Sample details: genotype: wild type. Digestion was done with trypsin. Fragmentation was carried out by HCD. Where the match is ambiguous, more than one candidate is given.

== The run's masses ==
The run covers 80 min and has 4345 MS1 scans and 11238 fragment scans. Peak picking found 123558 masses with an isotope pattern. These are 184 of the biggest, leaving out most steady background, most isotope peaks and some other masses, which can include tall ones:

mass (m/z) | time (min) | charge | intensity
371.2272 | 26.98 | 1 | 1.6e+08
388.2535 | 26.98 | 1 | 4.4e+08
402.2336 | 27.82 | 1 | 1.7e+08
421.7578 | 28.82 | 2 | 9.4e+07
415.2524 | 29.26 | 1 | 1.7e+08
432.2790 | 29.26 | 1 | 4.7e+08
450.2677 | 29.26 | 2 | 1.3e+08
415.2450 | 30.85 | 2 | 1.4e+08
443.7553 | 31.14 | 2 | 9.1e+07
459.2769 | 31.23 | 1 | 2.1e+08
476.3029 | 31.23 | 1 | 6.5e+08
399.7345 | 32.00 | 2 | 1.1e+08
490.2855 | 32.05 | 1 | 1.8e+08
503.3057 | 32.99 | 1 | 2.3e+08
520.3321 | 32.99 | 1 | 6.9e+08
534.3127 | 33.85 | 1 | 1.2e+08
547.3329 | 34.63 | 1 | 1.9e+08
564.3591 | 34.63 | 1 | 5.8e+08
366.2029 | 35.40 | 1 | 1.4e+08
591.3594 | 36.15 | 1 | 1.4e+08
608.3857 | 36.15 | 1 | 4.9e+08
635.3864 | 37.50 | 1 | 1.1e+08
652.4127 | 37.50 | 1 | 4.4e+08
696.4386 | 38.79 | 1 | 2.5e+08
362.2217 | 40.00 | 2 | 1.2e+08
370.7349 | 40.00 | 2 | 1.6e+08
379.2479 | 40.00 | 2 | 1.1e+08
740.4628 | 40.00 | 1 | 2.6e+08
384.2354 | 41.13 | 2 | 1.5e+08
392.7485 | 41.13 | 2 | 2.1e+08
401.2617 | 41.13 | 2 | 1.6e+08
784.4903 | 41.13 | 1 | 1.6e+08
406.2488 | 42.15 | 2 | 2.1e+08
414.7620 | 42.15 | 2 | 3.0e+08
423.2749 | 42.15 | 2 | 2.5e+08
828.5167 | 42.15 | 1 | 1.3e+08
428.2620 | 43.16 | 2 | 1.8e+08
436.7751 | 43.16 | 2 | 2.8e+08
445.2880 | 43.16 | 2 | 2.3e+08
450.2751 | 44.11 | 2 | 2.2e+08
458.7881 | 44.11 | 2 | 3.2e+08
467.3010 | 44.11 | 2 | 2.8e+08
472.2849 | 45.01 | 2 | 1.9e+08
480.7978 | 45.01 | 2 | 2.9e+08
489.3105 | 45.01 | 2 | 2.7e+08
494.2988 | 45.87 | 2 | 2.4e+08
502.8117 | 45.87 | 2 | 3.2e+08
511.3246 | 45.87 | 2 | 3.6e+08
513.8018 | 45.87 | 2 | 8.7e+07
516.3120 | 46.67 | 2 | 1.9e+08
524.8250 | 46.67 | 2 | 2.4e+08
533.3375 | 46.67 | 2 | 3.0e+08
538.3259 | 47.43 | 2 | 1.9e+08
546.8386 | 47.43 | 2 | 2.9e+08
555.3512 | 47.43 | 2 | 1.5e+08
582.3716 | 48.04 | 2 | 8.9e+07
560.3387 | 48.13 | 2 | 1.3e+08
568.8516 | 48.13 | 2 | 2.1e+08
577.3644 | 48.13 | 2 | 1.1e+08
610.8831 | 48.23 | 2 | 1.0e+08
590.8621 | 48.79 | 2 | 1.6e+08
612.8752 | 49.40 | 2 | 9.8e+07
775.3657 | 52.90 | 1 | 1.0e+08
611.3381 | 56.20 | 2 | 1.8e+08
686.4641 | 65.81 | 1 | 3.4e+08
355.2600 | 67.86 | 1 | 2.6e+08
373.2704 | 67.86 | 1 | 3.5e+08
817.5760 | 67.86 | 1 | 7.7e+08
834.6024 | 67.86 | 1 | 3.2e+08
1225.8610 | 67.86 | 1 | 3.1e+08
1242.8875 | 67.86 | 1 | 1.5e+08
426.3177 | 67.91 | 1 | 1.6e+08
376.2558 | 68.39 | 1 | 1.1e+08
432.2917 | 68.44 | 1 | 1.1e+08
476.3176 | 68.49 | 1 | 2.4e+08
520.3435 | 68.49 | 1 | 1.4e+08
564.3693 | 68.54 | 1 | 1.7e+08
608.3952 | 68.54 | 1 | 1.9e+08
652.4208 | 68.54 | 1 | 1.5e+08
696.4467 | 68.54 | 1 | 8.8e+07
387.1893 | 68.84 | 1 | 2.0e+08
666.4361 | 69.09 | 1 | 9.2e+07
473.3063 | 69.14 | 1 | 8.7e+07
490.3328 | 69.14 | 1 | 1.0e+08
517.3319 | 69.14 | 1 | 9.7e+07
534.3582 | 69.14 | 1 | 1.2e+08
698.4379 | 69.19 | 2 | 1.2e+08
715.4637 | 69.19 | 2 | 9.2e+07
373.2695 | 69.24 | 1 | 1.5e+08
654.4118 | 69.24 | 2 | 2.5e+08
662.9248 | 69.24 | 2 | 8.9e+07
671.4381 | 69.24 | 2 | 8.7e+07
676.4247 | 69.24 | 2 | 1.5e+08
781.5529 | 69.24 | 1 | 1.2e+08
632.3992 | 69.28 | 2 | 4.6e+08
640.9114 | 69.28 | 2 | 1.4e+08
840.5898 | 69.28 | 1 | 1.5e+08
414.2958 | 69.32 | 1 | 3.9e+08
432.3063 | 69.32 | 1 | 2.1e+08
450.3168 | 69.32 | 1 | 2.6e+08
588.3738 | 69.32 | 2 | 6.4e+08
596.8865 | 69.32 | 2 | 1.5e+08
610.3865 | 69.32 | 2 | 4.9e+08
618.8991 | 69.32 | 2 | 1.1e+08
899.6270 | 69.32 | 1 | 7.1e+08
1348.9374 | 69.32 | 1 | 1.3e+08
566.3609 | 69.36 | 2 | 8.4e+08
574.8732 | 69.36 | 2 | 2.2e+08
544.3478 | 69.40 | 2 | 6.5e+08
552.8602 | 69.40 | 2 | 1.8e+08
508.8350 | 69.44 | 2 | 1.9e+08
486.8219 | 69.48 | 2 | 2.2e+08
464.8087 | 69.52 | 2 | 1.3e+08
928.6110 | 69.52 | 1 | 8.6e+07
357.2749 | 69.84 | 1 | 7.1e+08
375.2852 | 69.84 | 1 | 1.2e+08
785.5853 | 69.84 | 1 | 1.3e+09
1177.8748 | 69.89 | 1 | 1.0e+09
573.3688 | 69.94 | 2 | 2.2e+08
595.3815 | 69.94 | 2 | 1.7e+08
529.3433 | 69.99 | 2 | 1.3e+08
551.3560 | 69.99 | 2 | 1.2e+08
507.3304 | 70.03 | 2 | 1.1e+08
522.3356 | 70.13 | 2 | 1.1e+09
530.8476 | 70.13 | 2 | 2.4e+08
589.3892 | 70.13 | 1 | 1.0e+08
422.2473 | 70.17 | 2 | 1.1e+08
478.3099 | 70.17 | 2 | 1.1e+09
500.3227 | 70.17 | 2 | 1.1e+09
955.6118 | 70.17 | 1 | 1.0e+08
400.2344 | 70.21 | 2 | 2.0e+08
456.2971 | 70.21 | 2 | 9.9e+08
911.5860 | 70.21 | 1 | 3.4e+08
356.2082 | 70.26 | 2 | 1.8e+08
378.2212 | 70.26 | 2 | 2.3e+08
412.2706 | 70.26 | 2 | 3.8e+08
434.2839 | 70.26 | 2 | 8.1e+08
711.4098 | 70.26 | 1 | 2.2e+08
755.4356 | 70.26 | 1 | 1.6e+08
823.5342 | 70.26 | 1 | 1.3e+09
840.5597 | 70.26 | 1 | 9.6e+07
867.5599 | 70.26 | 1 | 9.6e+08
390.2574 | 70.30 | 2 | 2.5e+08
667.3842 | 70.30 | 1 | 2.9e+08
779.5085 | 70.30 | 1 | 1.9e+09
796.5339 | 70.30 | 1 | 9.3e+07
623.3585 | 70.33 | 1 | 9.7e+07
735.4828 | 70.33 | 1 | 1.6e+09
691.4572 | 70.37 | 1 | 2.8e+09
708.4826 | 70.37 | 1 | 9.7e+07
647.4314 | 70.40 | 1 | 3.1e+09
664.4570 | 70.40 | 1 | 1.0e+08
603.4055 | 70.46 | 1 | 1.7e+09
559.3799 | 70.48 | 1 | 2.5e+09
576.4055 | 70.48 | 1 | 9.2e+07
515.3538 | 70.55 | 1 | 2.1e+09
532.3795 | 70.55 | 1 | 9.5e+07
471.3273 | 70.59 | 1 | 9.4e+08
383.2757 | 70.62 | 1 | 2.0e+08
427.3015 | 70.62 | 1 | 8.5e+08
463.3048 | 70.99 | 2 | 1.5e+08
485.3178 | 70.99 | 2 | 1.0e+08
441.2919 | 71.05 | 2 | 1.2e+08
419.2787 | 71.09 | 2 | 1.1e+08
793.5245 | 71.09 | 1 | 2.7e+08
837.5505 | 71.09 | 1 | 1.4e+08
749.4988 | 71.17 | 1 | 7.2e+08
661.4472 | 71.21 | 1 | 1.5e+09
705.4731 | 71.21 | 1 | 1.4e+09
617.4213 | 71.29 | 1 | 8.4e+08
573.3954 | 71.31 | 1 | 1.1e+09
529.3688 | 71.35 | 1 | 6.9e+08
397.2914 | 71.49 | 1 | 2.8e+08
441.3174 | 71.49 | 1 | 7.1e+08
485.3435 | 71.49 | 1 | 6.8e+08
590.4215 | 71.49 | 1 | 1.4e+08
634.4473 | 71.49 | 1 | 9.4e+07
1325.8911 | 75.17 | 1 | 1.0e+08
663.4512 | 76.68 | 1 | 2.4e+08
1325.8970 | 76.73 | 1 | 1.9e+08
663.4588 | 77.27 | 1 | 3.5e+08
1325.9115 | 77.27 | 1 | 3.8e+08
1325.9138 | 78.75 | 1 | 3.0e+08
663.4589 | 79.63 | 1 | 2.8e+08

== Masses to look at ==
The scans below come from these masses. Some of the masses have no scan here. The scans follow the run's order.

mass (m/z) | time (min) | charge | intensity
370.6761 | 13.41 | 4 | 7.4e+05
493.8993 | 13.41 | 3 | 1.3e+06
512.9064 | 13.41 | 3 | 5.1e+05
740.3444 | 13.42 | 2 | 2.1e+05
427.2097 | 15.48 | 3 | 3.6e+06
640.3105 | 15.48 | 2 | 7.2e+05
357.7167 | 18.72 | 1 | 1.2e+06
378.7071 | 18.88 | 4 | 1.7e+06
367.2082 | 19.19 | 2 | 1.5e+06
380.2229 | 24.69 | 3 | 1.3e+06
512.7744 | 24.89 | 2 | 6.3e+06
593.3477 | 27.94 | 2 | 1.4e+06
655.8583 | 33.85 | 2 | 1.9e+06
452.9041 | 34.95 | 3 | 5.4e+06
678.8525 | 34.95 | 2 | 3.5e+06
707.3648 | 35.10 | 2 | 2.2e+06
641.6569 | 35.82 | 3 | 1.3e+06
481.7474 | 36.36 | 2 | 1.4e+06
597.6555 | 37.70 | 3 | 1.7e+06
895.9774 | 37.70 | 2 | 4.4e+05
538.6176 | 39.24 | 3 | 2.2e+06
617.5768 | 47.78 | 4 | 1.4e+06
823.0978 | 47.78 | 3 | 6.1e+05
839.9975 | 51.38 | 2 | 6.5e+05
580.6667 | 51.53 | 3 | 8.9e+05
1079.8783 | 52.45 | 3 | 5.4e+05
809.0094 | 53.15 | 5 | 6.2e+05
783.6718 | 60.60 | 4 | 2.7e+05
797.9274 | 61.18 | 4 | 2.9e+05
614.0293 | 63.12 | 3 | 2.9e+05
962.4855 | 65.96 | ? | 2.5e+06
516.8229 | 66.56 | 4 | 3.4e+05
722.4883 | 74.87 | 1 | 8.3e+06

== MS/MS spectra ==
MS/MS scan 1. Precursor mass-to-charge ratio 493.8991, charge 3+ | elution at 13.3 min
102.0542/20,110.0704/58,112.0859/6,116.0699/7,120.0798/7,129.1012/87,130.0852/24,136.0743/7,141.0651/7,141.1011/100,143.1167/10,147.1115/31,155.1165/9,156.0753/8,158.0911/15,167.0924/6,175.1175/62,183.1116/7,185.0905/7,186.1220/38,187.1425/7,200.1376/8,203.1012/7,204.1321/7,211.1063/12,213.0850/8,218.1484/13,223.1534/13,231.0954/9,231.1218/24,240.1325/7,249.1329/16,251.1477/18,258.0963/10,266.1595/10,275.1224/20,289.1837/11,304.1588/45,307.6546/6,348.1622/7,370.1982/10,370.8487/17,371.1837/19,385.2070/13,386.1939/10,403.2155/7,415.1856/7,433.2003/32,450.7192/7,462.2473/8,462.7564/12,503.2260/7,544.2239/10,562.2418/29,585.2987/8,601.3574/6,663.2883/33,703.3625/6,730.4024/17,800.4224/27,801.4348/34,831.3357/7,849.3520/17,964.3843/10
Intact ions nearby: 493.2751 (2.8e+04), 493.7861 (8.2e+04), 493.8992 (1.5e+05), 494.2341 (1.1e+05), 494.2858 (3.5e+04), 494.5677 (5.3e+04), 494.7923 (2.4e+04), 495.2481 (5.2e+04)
Fragment matches:
102.0542	E immonium
110.0704	H immonium
112.0859	R-NH3 immonium
158.0911	y1-NH3
175.1175	y1
249.1329	b2-NH3
266.1595	b2
304.1588	y2
307.6546	b5-NH3++
385.2070	b3-H2O
386.1939	b3-NH3
403.2155	b3
415.1856	y3-H2O
433.2003	y3
450.7192	b8-H2O++
562.2418	y4
663.2883	y5
831.3357	y7-H2O
849.3520	y7
964.3843	y8
Proposed sequence: KHHLDGETEEER - confident, 99%

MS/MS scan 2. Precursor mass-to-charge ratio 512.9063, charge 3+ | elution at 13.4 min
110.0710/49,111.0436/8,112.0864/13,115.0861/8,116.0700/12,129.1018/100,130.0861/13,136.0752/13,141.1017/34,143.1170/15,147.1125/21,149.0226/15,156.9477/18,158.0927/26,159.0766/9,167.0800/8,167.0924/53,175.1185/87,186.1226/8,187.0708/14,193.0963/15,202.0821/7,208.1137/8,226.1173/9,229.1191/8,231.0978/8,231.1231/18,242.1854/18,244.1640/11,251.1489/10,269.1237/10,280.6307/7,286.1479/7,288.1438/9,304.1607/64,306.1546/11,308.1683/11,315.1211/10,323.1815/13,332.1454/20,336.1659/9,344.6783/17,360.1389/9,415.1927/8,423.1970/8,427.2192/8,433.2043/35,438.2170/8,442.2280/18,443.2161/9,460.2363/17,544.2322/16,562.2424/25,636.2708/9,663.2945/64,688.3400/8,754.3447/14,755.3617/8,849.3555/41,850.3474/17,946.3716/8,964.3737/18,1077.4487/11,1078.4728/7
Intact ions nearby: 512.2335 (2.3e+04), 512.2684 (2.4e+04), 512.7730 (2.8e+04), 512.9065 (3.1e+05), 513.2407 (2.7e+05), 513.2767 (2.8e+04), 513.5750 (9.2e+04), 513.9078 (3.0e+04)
Relative to scan 1, the neutral mass is about 57.02 Da heavier. The peaks in common include that scan's y1, y2, y3, y4, y5, y7 and y8. Moved by the same mass: scan 1's b2 to 323.1815, b3 to 460.2363.
Fragment matches:
110.0710	H immonium
112.0864	R-NH3 immonium
158.0927	y1-NH3
159.0766	int. GE-CO
175.1185	y1
186.1226	b1
187.0708	int. GE
229.1191	int. LD
231.0978	int. ET
251.1489	int. HL
286.1479	y2-H2O
304.1607	y2
306.1546	b2-NH3
323.1815	b2
332.1454	y5++
336.1659	b5-NH3++
344.6783	b5++
360.1389	int. ETE
415.1927	y3-H2O
423.1970	int. HLDG
433.2043	y3
442.2280	b3-H2O
443.2161	b3-NH3
460.2363	b3
544.2322	y4-H2O
562.2424	y4
663.2945	y5
688.3400	b5
849.3555	y7
946.3716	y8-H2O
964.3737	y8
1077.4487	y9
Proposed sequence: (cam)-KHHLDGETEEER - likely, 70%; else other - unlikely, 30%

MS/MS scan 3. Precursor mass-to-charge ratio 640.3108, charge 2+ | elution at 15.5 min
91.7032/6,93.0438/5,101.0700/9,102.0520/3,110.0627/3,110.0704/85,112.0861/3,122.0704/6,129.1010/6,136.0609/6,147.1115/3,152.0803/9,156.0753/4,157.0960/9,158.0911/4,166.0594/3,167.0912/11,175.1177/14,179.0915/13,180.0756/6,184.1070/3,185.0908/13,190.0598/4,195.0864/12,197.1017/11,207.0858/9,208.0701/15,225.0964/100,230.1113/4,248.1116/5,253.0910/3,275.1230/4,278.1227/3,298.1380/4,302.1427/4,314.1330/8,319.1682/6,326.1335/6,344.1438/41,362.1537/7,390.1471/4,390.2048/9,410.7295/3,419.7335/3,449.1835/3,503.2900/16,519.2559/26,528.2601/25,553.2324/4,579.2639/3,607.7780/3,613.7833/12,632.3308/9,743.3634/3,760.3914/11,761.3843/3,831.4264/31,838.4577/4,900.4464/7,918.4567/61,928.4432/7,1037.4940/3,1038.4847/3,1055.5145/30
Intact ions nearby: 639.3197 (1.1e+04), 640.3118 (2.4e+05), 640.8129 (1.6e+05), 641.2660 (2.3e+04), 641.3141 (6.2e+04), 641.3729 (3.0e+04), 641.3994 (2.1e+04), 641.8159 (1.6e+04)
Fragment matches:
101.0700	Q immonium
110.0704	H immonium
112.0861	R-NH3 immonium
158.0911	y1-NH3
175.1177	y1
197.1017	a2
207.0858	b2-H2O
225.0964	b2
275.1230	int. HH
302.1427	y3-NH3
319.1682	y3
344.1438	b3-H2O
362.1537	b3
390.2048	y4
449.1835	b4
503.2900	y5
519.2559	y10-H2O++
528.2601	y10++
632.3308	y6
743.3634	y7-NH3
760.3914	y7
831.4264	y8
900.4464	y9-H2O
918.4567	y9
1038.4847	y10-NH3
1055.5145	y10
Proposed sequence: SHHSAQELAGSR - confident, 99%

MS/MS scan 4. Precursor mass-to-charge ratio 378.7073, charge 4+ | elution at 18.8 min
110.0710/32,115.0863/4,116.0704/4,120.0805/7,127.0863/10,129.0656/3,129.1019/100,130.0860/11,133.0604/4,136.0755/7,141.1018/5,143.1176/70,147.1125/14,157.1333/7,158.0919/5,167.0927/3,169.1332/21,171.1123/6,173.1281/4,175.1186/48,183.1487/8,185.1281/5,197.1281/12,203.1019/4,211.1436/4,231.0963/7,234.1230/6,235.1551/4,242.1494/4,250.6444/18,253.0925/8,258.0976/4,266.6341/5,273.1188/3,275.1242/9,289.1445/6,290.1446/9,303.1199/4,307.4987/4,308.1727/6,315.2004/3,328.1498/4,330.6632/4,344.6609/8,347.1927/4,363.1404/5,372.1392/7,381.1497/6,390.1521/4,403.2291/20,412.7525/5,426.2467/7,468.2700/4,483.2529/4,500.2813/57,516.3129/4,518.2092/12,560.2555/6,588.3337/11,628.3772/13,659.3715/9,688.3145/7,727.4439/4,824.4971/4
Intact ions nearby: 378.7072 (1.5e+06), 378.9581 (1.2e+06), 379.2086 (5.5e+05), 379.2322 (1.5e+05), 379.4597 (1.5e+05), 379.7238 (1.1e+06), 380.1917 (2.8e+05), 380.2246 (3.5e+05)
Fragment matches:
110.0710	H immonium
143.1176	a1
158.0919	y1-NH3
169.1332	int. PV-CO
171.1123	b1
175.1186	y1
183.1487	int. PL-CO
197.1281	int. PV
211.1436	int. PL
250.6444	y4++
253.0925	int. HD
273.1188	y2-NH3
275.1242	int. HH
290.1446	y2
308.1727	b2
344.6609	b5++
381.1497	int. HDQ
390.1521	int. HHD
403.2291	y3
412.7525	y7++
468.2700	y8-NH3++
483.2529	y4-NH3
500.2813	y4
518.2092	int. HHDQ
560.2555	b4
628.3772	y5
688.3145	b5
727.4439	y6
824.4971	y7
Proposed sequence: (cam)-IHHDQPVKPLDR - likely, 75%; else IH(cam)HDQPVKPLDR - unlikely, 10%; else other - unlikely, 15%
The fragments leave the site open.

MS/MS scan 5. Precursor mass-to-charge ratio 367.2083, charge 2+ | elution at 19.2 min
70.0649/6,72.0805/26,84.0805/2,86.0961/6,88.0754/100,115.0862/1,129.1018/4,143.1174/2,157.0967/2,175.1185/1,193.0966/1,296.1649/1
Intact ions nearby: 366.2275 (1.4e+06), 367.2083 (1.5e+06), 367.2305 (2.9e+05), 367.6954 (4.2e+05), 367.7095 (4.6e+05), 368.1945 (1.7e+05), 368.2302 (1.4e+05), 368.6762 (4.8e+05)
Fragment matches: no assignments
Proposed sequence: not identified

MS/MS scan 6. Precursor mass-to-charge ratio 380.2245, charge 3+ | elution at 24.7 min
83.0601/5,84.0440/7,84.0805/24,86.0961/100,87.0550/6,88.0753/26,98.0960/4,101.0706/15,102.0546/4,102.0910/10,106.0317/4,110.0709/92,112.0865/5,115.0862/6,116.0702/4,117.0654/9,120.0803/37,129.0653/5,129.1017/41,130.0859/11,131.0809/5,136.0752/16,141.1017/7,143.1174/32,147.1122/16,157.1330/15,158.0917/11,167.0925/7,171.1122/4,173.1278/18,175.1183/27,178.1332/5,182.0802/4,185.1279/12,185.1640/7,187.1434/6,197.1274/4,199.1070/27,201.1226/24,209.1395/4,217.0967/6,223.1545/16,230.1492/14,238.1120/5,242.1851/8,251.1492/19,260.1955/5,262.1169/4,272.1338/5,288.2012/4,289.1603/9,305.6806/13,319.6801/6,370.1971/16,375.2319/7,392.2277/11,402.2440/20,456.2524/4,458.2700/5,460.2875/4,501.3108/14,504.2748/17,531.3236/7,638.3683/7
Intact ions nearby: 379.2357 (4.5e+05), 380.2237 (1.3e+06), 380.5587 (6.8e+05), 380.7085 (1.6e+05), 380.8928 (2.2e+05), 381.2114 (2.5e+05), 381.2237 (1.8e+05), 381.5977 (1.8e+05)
Fragment matches:
86.0961	L/I immonium
110.0709	H immonium
112.0865	R-NH3 immonium
158.0917	y1-NH3
175.1183	y1
223.1545	a2
251.1492	b2
272.1338	y3-NH3
289.1603	y3
319.6801	b5++
370.1971	b3-H2O
402.2440	y4
501.3108	y5
638.3683	y6
Proposed sequence: HIHLHVLGGR - confident, 98%

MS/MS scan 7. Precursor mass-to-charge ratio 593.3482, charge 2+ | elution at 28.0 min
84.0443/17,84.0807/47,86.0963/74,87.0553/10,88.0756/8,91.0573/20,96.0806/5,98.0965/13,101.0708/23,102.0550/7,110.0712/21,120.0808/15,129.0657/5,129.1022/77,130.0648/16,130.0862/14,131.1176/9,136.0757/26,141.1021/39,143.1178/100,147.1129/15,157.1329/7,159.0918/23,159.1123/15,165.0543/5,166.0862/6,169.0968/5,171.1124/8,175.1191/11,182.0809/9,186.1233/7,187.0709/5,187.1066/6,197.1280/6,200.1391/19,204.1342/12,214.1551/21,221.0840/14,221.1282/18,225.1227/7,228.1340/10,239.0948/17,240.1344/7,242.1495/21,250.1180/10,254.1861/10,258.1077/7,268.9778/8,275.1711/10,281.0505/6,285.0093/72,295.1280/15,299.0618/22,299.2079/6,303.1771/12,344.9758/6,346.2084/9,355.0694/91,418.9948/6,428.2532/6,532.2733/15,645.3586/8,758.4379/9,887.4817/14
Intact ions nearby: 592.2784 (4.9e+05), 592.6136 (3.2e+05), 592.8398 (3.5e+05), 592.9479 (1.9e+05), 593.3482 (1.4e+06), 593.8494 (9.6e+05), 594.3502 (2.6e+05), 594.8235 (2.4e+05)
Fragment matches:
84.0443	E-H2O immonium
84.0807	K-NH3 immonium
86.0963	L/I immonium
102.0550	E immonium
129.1022	y1-H2O
130.0862	y1-NH3
143.1178	a1
147.1129	y1
171.1124	b1
186.1233	y2-H2O
187.1066	y2-NH3
204.1342	y2
258.1077	int. GEA
275.1711	y3
299.2079	b2
346.2084	y4
428.2532	b3
532.2733	y6
645.3586	y7
758.4379	y8
887.4817	y9
Proposed sequence: (cam)-LKELIGEAAGK - likely, 75%; else other - unlikely, 25%

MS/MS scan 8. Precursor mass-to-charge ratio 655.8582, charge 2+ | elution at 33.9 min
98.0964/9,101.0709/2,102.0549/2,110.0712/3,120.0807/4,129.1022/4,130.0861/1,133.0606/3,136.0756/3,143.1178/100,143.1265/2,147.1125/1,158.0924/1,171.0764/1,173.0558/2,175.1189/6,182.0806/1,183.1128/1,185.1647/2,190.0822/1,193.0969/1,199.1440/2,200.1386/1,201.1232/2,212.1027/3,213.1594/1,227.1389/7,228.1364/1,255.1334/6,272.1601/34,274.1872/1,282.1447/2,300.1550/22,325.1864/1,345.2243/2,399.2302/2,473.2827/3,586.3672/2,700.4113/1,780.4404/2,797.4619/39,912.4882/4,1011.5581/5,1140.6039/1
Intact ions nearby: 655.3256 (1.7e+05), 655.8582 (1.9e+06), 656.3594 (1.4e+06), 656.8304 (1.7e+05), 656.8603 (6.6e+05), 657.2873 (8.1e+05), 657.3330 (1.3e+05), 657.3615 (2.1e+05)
Fragment matches:
101.0709	Q immonium
102.0549	E immonium
143.1178	a1
158.0924	y1-NH3
175.1189	y1
200.1386	int. NI-CO
212.1027	int. PN
228.1364	int. NI
272.1601	a2
274.1872	y2
282.1447	b2-H2O
300.1550	b2
325.1864	int. PNI
345.2243	y3
473.2827	y4
586.3672	y5
700.4113	y6
780.4404	y7-NH3
797.4619	y7
912.4882	y8
1011.5581	y9
1140.6039	y10
Proposed sequence: (cam)-LEVDPNIQAVR - probable, 85%; else other - unlikely, 15%

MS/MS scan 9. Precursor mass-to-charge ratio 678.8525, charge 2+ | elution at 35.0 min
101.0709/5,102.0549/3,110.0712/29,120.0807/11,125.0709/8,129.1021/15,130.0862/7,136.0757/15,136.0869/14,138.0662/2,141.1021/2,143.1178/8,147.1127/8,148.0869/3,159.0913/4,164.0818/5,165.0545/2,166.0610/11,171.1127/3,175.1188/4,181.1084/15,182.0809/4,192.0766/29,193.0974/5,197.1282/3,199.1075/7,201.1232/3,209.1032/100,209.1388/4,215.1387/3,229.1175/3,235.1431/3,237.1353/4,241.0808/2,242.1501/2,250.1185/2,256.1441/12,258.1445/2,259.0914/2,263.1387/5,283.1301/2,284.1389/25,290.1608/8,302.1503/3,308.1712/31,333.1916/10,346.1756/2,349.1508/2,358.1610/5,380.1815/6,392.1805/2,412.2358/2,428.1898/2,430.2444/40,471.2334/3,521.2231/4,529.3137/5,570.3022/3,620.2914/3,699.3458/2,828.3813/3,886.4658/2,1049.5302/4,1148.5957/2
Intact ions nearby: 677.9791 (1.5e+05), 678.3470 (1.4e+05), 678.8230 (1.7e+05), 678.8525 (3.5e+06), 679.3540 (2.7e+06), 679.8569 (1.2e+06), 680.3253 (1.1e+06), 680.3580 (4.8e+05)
Fragment matches:
102.0549	E immonium
110.0712	H immonium
129.1021	y1-H2O
130.0862	y1-NH3
136.0757	Y immonium
147.1127	y1
159.0913	W immonium
181.1084	a2
197.1282	int. VP
201.1232	int. VE-CO
209.1032	b2
209.1388	int. HV-CO
229.1175	int. VE
235.1431	int. VY-CO
237.1353	int. HV
241.0808	int. EE-H2O
256.1441	int. PW-CO
259.0914	int. EE
263.1387	int. VY
284.1389	int. PW
290.1608	b3-H2O
308.1712	b3
333.1916	y2
358.1610	int. VEE
392.1805	int. YVE
412.2358	y3-H2O
430.2444	y3
471.2334	b4
521.2231	int. YVEE
529.3137	y4
570.3022	b5
699.3458	b6
828.3813	b7
886.4658	y7
1049.5302	y8
1148.5957	y9
Proposed sequence: AHVYVEEVPWK - confident, 99%

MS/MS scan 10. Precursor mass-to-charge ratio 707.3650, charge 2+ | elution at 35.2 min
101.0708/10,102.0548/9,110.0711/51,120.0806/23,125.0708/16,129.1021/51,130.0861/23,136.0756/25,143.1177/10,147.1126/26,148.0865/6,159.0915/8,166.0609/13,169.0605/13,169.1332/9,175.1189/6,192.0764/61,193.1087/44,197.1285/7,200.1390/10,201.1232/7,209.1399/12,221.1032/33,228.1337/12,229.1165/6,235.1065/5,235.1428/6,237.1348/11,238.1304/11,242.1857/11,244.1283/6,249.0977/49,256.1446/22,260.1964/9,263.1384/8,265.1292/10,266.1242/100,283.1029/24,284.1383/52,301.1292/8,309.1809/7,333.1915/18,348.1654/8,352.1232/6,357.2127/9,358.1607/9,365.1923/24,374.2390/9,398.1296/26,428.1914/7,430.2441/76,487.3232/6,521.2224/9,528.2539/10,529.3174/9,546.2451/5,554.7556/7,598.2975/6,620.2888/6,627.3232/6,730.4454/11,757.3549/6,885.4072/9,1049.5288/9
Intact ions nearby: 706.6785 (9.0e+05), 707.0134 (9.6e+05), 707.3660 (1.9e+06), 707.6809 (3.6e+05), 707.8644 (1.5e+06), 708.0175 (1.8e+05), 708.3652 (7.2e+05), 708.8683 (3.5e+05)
Fragment matches:
102.0548	E immonium
110.0711	H immonium
129.1021	y1-H2O
130.0861	y1-NH3
136.0756	Y immonium
147.1126	y1
159.0915	W immonium
238.1304	a2
266.1242	b2
333.1915	y2
358.1607	int. VEE
365.1923	b3
430.2441	y3
521.2224	int. YVEE
528.2539	b4
529.3174	y4
627.3232	b5
885.4072	b7
1049.5288	y8
Proposed sequence: AH(cam)VYVEEVPWK - unlikely, 35%; else (cam)-AHVYVEEVPWK - unlikely, 35%; else other - unlikely, 30%
The fragments leave the site open.

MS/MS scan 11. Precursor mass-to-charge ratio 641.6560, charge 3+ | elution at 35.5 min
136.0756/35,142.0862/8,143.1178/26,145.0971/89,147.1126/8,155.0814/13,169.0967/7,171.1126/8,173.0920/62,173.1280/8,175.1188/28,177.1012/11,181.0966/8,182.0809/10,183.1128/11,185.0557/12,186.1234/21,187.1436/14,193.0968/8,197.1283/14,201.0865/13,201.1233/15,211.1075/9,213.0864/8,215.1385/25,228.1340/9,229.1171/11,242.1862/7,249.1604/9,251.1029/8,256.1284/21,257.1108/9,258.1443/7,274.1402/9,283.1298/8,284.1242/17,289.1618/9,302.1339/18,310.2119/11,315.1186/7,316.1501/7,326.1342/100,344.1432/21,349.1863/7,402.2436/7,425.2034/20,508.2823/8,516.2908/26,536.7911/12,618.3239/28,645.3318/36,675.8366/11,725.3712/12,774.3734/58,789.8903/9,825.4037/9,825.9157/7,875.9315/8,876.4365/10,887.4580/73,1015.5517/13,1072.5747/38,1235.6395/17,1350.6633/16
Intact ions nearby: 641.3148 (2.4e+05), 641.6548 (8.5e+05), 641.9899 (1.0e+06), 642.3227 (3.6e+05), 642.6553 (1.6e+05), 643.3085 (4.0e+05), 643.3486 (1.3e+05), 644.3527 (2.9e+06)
Fragment matches:
136.0756	Y immonium
145.0971	a2
155.0814	b2-H2O
173.0920	b2
175.1188	y1
186.1234	int. GK
201.0865	int. AE
201.1233	int. EV-CO
211.1075	int. EV-H2O
228.1340	int. NL
229.1171	int. EV
242.1862	int. KL
256.1284	b3-H2O
274.1402	b3
284.1242	int. TAE-H2O
289.1618	y2
302.1339	int. TAE
326.1342	int. EVD-H2O
344.1432	int. EVD
349.1863	int. YGK
402.2436	y3
508.2823	y8++
516.2908	y4
536.7911	y9++
618.3239	y10++
645.3318	y5
675.8366	y11++
725.3712	y12++
774.3734	y6
789.8903	y13++
825.4037	y14++
875.9315	y15++
876.4365	y15++ iso1
887.4580	y7
1015.5517	y8
1072.5747	y9
1235.6395	y10
1350.6633	y11
Proposed sequence: TATAEVDYGKLEENLNR - confident, 99%

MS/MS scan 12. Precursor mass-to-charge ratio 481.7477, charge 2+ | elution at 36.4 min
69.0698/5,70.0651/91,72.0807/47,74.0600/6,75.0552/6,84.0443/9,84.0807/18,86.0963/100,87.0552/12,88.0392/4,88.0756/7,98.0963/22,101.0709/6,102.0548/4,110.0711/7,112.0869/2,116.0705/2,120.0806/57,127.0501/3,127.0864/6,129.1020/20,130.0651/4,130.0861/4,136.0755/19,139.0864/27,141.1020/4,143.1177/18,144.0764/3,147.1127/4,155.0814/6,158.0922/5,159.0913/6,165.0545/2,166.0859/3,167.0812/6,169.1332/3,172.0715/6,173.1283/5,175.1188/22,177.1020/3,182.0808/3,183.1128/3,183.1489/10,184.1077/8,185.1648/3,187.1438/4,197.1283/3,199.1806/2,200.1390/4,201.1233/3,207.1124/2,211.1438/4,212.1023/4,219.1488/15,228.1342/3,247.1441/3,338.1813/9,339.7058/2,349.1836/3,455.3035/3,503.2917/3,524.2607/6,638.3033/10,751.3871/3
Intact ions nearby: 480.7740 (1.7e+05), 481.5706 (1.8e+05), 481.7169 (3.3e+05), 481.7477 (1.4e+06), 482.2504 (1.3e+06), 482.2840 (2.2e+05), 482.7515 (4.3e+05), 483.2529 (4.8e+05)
Fragment matches:
70.0651	P immonium
86.0963	L/I immonium
87.0552	a1
112.0869	R-NH3 immonium
136.0755	Y immonium
158.0922	y1-NH3
159.0913	W immonium
175.1188	y1
183.1489	int. PL-CO
184.1077	a2
200.1390	int. LN-CO
211.1438	int. PL
212.1023	b2
228.1342	int. LN
338.1813	y2
524.2607	y3
638.3033	y4
751.3871	y5
Proposed sequence: (cam)-GPLNWYR - likely, 70%; else other - unlikely, 30%

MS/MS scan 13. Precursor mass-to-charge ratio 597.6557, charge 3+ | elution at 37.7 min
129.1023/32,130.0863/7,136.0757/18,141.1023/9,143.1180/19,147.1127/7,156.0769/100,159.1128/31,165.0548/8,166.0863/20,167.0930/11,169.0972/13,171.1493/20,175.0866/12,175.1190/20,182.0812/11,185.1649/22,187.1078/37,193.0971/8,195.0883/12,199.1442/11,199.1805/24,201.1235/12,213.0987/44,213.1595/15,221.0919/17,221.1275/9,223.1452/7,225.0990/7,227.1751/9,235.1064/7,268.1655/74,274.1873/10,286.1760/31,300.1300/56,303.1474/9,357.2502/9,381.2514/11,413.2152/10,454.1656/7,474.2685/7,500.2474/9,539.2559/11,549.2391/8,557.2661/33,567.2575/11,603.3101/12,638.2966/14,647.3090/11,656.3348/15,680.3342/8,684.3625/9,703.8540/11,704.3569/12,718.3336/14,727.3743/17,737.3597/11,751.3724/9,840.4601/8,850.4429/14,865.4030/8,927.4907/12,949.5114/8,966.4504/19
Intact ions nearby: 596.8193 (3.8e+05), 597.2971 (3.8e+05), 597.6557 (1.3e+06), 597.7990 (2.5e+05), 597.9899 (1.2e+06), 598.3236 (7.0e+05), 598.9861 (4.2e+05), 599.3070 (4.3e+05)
Fragment matches:
156.0769	y1
159.1128	a2
169.0972	b2-H2O
171.1493	int. VV-CO
185.1649	int. VL-CO
187.1078	b2
195.0883	y2-H2O
199.1442	int. VV
201.1235	int. SL
213.0987	y2
213.1595	int. VL
225.0990	int. HS
268.1655	b3-H2O
286.1760	b3
300.1300	y3
413.2152	y4
500.2474	y5
539.2559	y6-H2O
557.2661	y6
647.3090	y14++
656.3348	y7
703.8540	y15++
704.3569	y15++ iso1
727.3743	y8
840.4601	y9
927.4907	y10
Proposed sequence: VSVVLGGDHSLAVGSISGH - confident, 99%

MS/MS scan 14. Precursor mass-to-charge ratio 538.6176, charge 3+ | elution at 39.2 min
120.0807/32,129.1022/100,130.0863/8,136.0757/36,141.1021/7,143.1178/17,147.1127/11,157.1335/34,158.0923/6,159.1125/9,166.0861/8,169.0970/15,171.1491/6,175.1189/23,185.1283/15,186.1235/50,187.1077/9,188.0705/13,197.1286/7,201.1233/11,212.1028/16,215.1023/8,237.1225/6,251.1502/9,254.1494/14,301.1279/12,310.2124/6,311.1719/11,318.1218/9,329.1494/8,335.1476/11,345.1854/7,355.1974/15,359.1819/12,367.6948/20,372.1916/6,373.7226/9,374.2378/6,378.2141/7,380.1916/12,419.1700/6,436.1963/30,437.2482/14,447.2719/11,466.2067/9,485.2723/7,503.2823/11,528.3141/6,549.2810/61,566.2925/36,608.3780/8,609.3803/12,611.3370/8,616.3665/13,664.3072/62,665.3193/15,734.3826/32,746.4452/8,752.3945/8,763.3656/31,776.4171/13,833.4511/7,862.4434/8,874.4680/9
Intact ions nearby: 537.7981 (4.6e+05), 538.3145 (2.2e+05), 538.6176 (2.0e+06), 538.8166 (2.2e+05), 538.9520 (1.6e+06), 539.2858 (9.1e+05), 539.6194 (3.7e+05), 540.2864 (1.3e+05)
Fragment matches:
129.1022	a1
158.0923	y1-NH3
159.1125	int. VS-CO
169.0970	int. VS-H2O
175.1189	y1
187.1077	int. VS
212.1028	int. PN
215.1023	int. VD
254.1494	b2
311.1719	int. PNV
318.1218	y2-NH3
335.1476	y2
355.1974	b3
419.1700	y3-NH3
436.1963	y3
549.2810	y4
566.2925	b5
664.3072	y5
734.3826	b7-H2O
752.3945	b7
833.4511	b8-H2O
862.4434	y7
Proposed sequence: (cam)-VPTPNVSVVDLTC(cam)R - likely, 70%; else other - unlikely, 30%

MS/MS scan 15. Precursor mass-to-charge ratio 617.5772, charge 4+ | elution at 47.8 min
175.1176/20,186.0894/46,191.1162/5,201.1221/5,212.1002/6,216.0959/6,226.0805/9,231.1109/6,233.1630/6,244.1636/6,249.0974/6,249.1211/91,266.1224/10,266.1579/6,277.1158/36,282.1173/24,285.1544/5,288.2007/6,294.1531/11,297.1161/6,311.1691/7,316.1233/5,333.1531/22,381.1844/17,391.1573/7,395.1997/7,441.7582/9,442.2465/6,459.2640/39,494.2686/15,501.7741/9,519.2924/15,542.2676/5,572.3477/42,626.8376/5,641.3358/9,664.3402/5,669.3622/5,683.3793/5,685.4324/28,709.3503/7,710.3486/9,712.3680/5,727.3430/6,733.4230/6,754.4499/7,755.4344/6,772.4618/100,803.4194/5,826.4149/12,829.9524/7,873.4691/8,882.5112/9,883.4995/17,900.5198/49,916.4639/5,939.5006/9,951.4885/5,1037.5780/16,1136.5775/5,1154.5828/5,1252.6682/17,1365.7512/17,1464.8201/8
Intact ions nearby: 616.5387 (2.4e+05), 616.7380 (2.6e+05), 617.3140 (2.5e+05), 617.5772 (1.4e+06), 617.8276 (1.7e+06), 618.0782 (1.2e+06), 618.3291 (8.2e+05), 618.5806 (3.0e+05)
Fragment matches:
175.1176	y1
201.1221	int. LS
216.0959	int. SQ
249.1211	a2
266.1224	int. QH
266.1579	int. H(cam)V-CO
277.1158	b2
282.1173	int. SH(cam)
285.1544	int. LGN
288.2007	y2
294.1531	int. H(cam)V
333.1531	int. NAF
381.1844	int. SH(cam)V
391.1573	b3
395.1997	int. LSH(cam)
441.7582	y8-H2O++
459.2640	y4
494.2686	int. LSH(cam)V
519.2924	y9++
542.2676	int. FLSH(cam)
572.3477	y5
626.8376	y11++
669.3622	y17+++
683.3793	y12++
685.4324	y6
754.4499	y7-H2O
755.4344	y7-NH3
772.4618	y7
829.9524	y14++
873.4691	y15++
882.5112	y8-H2O
883.4995	y8-NH3
900.5198	y8
1037.5780	y9
1252.6682	y11
1365.7512	y12
1464.8201	y13
Proposed sequence: FENAFLSH(cam)VISQHQSLLGNIR - probable, 90%

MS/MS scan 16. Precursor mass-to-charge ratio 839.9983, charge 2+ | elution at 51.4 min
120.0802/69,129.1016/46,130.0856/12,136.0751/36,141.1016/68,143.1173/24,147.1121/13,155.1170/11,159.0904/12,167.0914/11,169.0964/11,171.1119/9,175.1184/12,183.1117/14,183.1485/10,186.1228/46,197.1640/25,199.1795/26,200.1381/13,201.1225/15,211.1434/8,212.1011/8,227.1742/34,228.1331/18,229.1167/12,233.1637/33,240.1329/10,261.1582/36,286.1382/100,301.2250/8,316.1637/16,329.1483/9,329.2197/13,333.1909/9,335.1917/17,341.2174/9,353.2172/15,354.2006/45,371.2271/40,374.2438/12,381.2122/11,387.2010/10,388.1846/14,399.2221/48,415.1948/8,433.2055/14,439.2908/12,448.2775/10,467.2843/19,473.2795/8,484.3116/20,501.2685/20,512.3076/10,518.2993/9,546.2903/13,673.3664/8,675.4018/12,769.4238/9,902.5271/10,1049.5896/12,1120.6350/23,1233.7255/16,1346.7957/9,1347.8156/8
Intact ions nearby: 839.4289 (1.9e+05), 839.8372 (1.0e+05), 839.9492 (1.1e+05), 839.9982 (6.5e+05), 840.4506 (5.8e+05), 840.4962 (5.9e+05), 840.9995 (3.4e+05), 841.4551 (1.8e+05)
Fragment matches:
120.0802	F immonium
129.1016	y1-H2O
130.0856	y1-NH3
147.1121	y1
186.1228	b1
316.1637	b2-NH3
333.1909	b2
335.1917	y3
341.2174	int. INL
374.2438	int. FLI
448.2775	y4
675.4018	y6
902.5271	y8
1049.5896	y9
1120.6350	y10
1233.7255	y11
1346.7957	y12
Proposed sequence: (cam)-KFLIAFNINLLSTK - possible, 60%; else K(cam)FLIAFNINLLSTK - unlikely, 30%
The fragments leave the site open.

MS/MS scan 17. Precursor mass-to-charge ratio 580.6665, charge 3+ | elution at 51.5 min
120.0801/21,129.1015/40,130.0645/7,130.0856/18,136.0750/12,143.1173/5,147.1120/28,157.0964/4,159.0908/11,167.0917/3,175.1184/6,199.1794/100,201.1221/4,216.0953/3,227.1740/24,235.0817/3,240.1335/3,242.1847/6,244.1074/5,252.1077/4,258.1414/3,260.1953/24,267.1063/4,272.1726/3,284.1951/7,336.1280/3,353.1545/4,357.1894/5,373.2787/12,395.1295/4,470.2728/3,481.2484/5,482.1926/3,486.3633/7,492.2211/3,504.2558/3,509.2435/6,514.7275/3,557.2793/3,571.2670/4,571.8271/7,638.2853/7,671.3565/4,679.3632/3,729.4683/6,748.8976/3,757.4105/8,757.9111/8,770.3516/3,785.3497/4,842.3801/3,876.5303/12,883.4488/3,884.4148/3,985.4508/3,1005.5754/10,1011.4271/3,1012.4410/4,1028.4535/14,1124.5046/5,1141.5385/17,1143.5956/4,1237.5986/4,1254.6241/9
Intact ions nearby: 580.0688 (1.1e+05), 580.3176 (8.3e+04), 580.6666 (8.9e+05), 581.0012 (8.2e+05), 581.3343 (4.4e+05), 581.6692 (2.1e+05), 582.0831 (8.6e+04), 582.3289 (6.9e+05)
Fragment matches:
120.0801	F immonium
129.1015	y1-H2O
130.0856	y1-NH3
147.1120	y1
157.0964	int. GV
159.0908	W immonium
199.1794	a2
201.1221	int. VT
216.0953	int. TN
227.1740	b2
240.1335	int. GVT-H2O
242.1847	y2-H2O
244.1074	int. GW
252.1077	int. NH
258.1414	int. GVT
260.1953	y2
267.1063	int. HE
284.1951	b3
353.1545	int. TNH
357.1894	int. GWL
373.2787	y3
470.2728	int. GWLL
486.3633	y4
504.2558	int. FGWL
679.3632	y11++
729.4683	y6
748.8976	y13-NH3++
757.4105	y13++
757.9111	y13++ iso1
876.5303	y7
1005.5754	y8
1237.5986	b11-NH3
1254.6241	b11
Proposed sequence: LLGVTNHEFGWLLLK - confident, 99%

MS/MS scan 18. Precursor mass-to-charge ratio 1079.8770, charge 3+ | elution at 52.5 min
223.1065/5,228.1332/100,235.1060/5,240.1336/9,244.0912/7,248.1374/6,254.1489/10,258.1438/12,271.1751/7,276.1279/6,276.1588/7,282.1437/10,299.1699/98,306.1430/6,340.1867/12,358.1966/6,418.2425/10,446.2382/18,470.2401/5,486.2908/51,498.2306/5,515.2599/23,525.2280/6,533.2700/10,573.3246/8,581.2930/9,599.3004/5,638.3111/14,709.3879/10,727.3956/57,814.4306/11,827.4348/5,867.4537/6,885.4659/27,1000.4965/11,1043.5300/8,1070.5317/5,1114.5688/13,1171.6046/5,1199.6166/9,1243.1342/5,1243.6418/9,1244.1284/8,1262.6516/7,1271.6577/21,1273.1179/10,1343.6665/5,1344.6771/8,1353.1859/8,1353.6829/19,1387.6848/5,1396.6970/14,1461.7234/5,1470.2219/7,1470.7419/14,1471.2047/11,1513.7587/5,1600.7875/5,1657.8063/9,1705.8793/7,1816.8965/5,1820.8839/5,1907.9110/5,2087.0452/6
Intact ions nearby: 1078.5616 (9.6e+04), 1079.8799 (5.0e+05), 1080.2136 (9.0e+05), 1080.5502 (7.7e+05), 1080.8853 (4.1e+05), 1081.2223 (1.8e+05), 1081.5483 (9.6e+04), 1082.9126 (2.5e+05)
Fragment matches: no assignments
Proposed sequence: not identified

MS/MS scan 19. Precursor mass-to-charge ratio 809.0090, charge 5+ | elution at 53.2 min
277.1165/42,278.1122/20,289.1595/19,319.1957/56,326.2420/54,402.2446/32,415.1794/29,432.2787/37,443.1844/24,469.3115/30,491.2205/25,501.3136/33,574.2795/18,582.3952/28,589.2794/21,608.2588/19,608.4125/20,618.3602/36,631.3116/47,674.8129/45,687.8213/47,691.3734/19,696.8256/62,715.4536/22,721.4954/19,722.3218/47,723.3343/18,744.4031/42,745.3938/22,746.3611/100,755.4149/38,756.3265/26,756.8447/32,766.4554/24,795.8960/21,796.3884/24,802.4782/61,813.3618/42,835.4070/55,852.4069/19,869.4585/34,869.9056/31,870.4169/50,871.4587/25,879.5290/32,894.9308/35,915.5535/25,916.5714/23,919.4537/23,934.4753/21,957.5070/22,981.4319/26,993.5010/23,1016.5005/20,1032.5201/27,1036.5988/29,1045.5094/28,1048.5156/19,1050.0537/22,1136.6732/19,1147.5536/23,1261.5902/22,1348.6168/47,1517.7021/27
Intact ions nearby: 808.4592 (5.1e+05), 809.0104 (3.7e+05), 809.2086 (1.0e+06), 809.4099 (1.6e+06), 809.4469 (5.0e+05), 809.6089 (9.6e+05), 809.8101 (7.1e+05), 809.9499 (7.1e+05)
Fragment matches:
319.1957	y3
326.2420	int. LLV
415.1794	b3
432.2787	y4
574.2795	y9++
618.3602	y5
674.8129	y11++
755.4149	y6
813.3618	y13++
869.4585	y7
869.9056	y14++
919.4537	y15++
1032.5201	y8
1147.5536	y9
1261.5902	y10
1348.6168	y11
Proposed sequence: (cam)-DELGLNKYMESDGIKVAGLLVLNYSNDYNHWLATK - unlikely, 35%; else other - likely, 65%

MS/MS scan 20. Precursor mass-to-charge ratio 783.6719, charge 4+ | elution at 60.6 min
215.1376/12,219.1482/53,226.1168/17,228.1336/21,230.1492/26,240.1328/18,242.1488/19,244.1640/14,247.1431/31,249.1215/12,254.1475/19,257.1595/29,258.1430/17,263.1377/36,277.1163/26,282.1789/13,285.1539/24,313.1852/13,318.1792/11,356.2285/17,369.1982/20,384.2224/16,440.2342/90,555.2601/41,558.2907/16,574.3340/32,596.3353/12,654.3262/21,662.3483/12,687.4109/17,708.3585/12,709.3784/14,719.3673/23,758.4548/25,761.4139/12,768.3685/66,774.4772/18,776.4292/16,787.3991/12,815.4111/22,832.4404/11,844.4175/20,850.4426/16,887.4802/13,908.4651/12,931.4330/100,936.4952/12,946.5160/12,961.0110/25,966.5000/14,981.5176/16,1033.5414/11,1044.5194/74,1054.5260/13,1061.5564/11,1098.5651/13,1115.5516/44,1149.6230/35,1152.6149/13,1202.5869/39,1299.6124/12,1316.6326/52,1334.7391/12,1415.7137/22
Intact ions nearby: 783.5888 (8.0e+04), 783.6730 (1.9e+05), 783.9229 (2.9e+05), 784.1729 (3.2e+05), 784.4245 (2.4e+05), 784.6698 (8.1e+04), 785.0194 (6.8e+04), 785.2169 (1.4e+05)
Fragment matches:
219.1482	a2
228.1336	int. VAG
240.1328	int. SIG-H2O
242.1488	int. GLA
247.1431	b2
249.1215	int. FE-CO
258.1430	int. SIG
277.1163	int. FE
285.1539	int. VAGG
313.1852	int. VVN
318.1792	int. FGL
369.1982	y3
440.2342	y4
555.2601	y5
558.2907	y10++
654.3262	y6
708.3585	y13++
761.4139	b7
768.3685	y7
931.4330	y8
1044.5194	y9
1061.5564	b10-NH3
1115.5516	y10
1149.6230	b11
1202.5869	y11
1299.6124	y12-NH3
1316.6326	y12
1415.7137	y13
Proposed sequence: VFESIGKFGLALAVAGGVVNSALYNVDAGHR - confident, 99%

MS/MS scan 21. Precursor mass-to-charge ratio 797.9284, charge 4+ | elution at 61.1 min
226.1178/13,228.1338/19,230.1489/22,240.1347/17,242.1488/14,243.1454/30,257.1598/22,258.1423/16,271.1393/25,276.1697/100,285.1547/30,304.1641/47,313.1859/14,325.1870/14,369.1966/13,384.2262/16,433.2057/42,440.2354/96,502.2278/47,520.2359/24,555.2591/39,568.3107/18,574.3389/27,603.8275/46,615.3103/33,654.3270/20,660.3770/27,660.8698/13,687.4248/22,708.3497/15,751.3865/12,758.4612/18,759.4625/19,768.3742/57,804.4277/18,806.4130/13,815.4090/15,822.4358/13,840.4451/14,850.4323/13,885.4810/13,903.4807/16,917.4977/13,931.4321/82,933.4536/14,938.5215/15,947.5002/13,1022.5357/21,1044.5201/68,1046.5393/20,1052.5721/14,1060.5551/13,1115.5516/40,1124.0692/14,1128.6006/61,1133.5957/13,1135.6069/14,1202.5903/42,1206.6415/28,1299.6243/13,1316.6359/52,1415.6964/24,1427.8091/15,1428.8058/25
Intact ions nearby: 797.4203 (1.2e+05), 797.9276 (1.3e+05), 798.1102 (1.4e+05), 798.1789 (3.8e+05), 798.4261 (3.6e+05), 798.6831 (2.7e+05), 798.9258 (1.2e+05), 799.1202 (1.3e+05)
Against scan 20, this peptide measures about 57.03 Da heavier. The peaks in common include scan 20's y7, y8, y9, y10, y11, y12, y13 and y13++. Moved by the same mass: scan 20's b2 to 304.1641, b11 to 1206.6415.
Fragment matches:
228.1338	int. VAG
240.1347	int. SIG-H2O
242.1488	int. GLA
258.1423	int. SIG
276.1697	a2
285.1547	int. VAGG
304.1641	b2
313.1859	int. VVN
369.1966	y3
433.2057	b3
440.2354	y4
502.2278	b4-H2O
520.2359	b4
555.2591	y5
568.3107	b10++
603.8275	b11++
615.3103	b5-H2O
654.3270	y6
660.3770	b12++
708.3497	y13++
768.3742	y7
850.4323	y17++
931.4321	y8
947.5002	b8-H2O
1022.5357	b9
1044.5201	y9
1115.5516	y10
1135.6069	b10
1202.5903	y11
1206.6415	b11
1299.6243	y12-NH3
1316.6359	y12
1415.6964	y13
Proposed sequence: (cam)-VFESIGKFGLALAVAGGVVNSALYNVDAGHR - likely, 70%; else other - unlikely, 30%

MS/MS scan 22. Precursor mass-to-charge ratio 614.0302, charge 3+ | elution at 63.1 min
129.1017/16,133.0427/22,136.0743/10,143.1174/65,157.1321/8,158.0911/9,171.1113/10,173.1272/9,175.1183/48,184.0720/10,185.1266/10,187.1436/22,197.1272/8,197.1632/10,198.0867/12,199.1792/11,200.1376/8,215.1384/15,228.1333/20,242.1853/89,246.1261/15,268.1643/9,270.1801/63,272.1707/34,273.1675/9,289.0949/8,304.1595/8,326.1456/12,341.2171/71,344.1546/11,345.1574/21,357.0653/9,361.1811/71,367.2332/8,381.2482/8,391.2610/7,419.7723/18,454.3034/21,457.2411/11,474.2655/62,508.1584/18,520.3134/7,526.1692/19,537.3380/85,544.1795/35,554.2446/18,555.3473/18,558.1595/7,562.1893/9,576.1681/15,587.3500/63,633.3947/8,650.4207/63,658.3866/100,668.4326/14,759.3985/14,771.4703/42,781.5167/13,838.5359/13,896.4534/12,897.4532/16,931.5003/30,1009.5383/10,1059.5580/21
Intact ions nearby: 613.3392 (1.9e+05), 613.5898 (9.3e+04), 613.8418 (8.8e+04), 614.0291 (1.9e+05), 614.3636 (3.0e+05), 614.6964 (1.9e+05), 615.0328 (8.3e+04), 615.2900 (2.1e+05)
Fragment matches:
133.0427	C(cam) immonium
143.1174	a1
157.1321	int. AL-CO
158.0911	y1-NH3
171.1113	b1
175.1183	y1
185.1266	int. AL
187.1436	int. LT-CO
197.1272	int. LT-H2O
215.1384	int. LT
242.1853	a2
270.1801	b2
289.0949	int. GAC(cam)
304.1595	y2
341.2171	b3
344.1546	y3-NH3
345.1574	int. AC(cam)L
361.1811	y3
454.3034	b4
457.2411	y4-NH3
474.2655	y4
537.3380	b5-H2O
555.3473	b5
587.3500	y5
650.4207	b6-H2O
658.3866	y6
668.4326	b6
771.4703	y7
781.5167	b7
838.5359	b8
931.5003	y8
1059.5580	y10
Proposed sequence: (cam)-LVALTLLGAC(cam)LALIGER - probable, 85%; else other - unlikely, 15%

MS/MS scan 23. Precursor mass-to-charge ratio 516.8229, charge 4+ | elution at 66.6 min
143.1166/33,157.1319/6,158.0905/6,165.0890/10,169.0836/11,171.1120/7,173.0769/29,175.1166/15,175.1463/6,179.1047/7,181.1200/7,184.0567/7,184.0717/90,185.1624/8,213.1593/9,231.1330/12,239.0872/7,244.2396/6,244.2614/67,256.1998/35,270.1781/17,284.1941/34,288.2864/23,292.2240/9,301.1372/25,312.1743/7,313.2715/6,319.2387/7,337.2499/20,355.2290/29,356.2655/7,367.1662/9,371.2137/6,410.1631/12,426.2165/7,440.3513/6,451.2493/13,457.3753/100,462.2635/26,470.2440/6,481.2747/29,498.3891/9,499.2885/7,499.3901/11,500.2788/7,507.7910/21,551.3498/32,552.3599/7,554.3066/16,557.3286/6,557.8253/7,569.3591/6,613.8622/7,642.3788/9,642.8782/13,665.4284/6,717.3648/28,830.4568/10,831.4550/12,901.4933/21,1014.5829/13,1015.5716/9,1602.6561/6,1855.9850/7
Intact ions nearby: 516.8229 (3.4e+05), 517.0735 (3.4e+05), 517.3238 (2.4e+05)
Fragment matches:
143.1166	a1
158.0905	y1-NH3
171.1120	b1
175.1166	y1
256.1998	a2
270.1781	int. LVG
284.1941	b2
312.1743	y2
355.2290	b3
426.2165	y3
451.2493	y7++
499.2885	y8-NH3++
507.7910	y8++
551.3498	b5-H2O
554.3066	y4
557.3286	y9++
557.8253	y9++ iso1
569.3591	b5
613.8622	y10++
642.3788	y11++
642.8782	y11++ iso1
717.3648	y5
830.4568	y6
901.4933	y7
1014.5829	y8
Proposed sequence: (cam)-LLALTLVGLVLALYKNHR - probable, 85%; else other - unlikely, 15%

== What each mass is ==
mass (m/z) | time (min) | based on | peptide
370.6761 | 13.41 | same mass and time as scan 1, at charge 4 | KHHLDGETEEER
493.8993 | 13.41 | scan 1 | KHHLDGETEEER
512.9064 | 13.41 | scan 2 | (cam)-KHHLDGETEEER (uncertain)
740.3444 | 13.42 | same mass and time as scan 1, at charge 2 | KHHLDGETEEER
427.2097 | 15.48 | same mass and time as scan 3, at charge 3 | SHHSAQELAGSR
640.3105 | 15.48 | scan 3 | SHHSAQELAGSR
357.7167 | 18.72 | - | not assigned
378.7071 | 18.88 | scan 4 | (cam)-IHHDQPVKPLDR (site uncertain)
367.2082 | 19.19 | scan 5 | not assigned
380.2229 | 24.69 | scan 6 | HIHLHVLGGR
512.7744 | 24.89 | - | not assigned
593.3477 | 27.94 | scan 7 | (cam)-LKELIGEAAGK (uncertain)
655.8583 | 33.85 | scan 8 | (cam)-LEVDPNIQAVR
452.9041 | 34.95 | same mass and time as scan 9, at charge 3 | AHVYVEEVPWK
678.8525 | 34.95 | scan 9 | AHVYVEEVPWK
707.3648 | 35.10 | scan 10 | AH(cam)VYVEEVPWK (only a guess)
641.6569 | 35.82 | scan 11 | TATAEVDYGKLEENLNR
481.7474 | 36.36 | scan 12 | (cam)-GPLNWYR (uncertain)
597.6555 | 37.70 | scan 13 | VSVVLGGDHSLAVGSISGH
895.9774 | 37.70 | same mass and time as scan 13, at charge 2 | VSVVLGGDHSLAVGSISGH
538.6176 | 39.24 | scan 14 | (cam)-VPTPNVSVVDLTC(cam)R (uncertain)
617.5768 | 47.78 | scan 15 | FENAFLSH(cam)VISQHQSLLGNIR
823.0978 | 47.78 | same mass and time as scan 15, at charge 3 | FENAFLSH(cam)VISQHQSLLGNIR
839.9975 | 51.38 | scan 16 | (cam)-KFLIAFNINLLSTK (site uncertain)
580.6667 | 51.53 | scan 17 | LLGVTNHEFGWLLLK
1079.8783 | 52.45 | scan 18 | not assigned
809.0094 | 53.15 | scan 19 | (cam)-DELGLNKYMESDGIKVAGLLVLNYSNDYNHWLATK (only a guess)
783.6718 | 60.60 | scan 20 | VFESIGKFGLALAVAGGVVNSALYNVDAGHR
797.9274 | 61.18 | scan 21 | (cam)-VFESIGKFGLALAVAGGVVNSALYNVDAGHR (uncertain)
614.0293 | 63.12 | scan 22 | (cam)-LVALTLLGAC(cam)LALIGER
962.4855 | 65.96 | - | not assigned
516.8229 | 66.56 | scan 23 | (cam)-LLALTLVGLVLALYKNHR
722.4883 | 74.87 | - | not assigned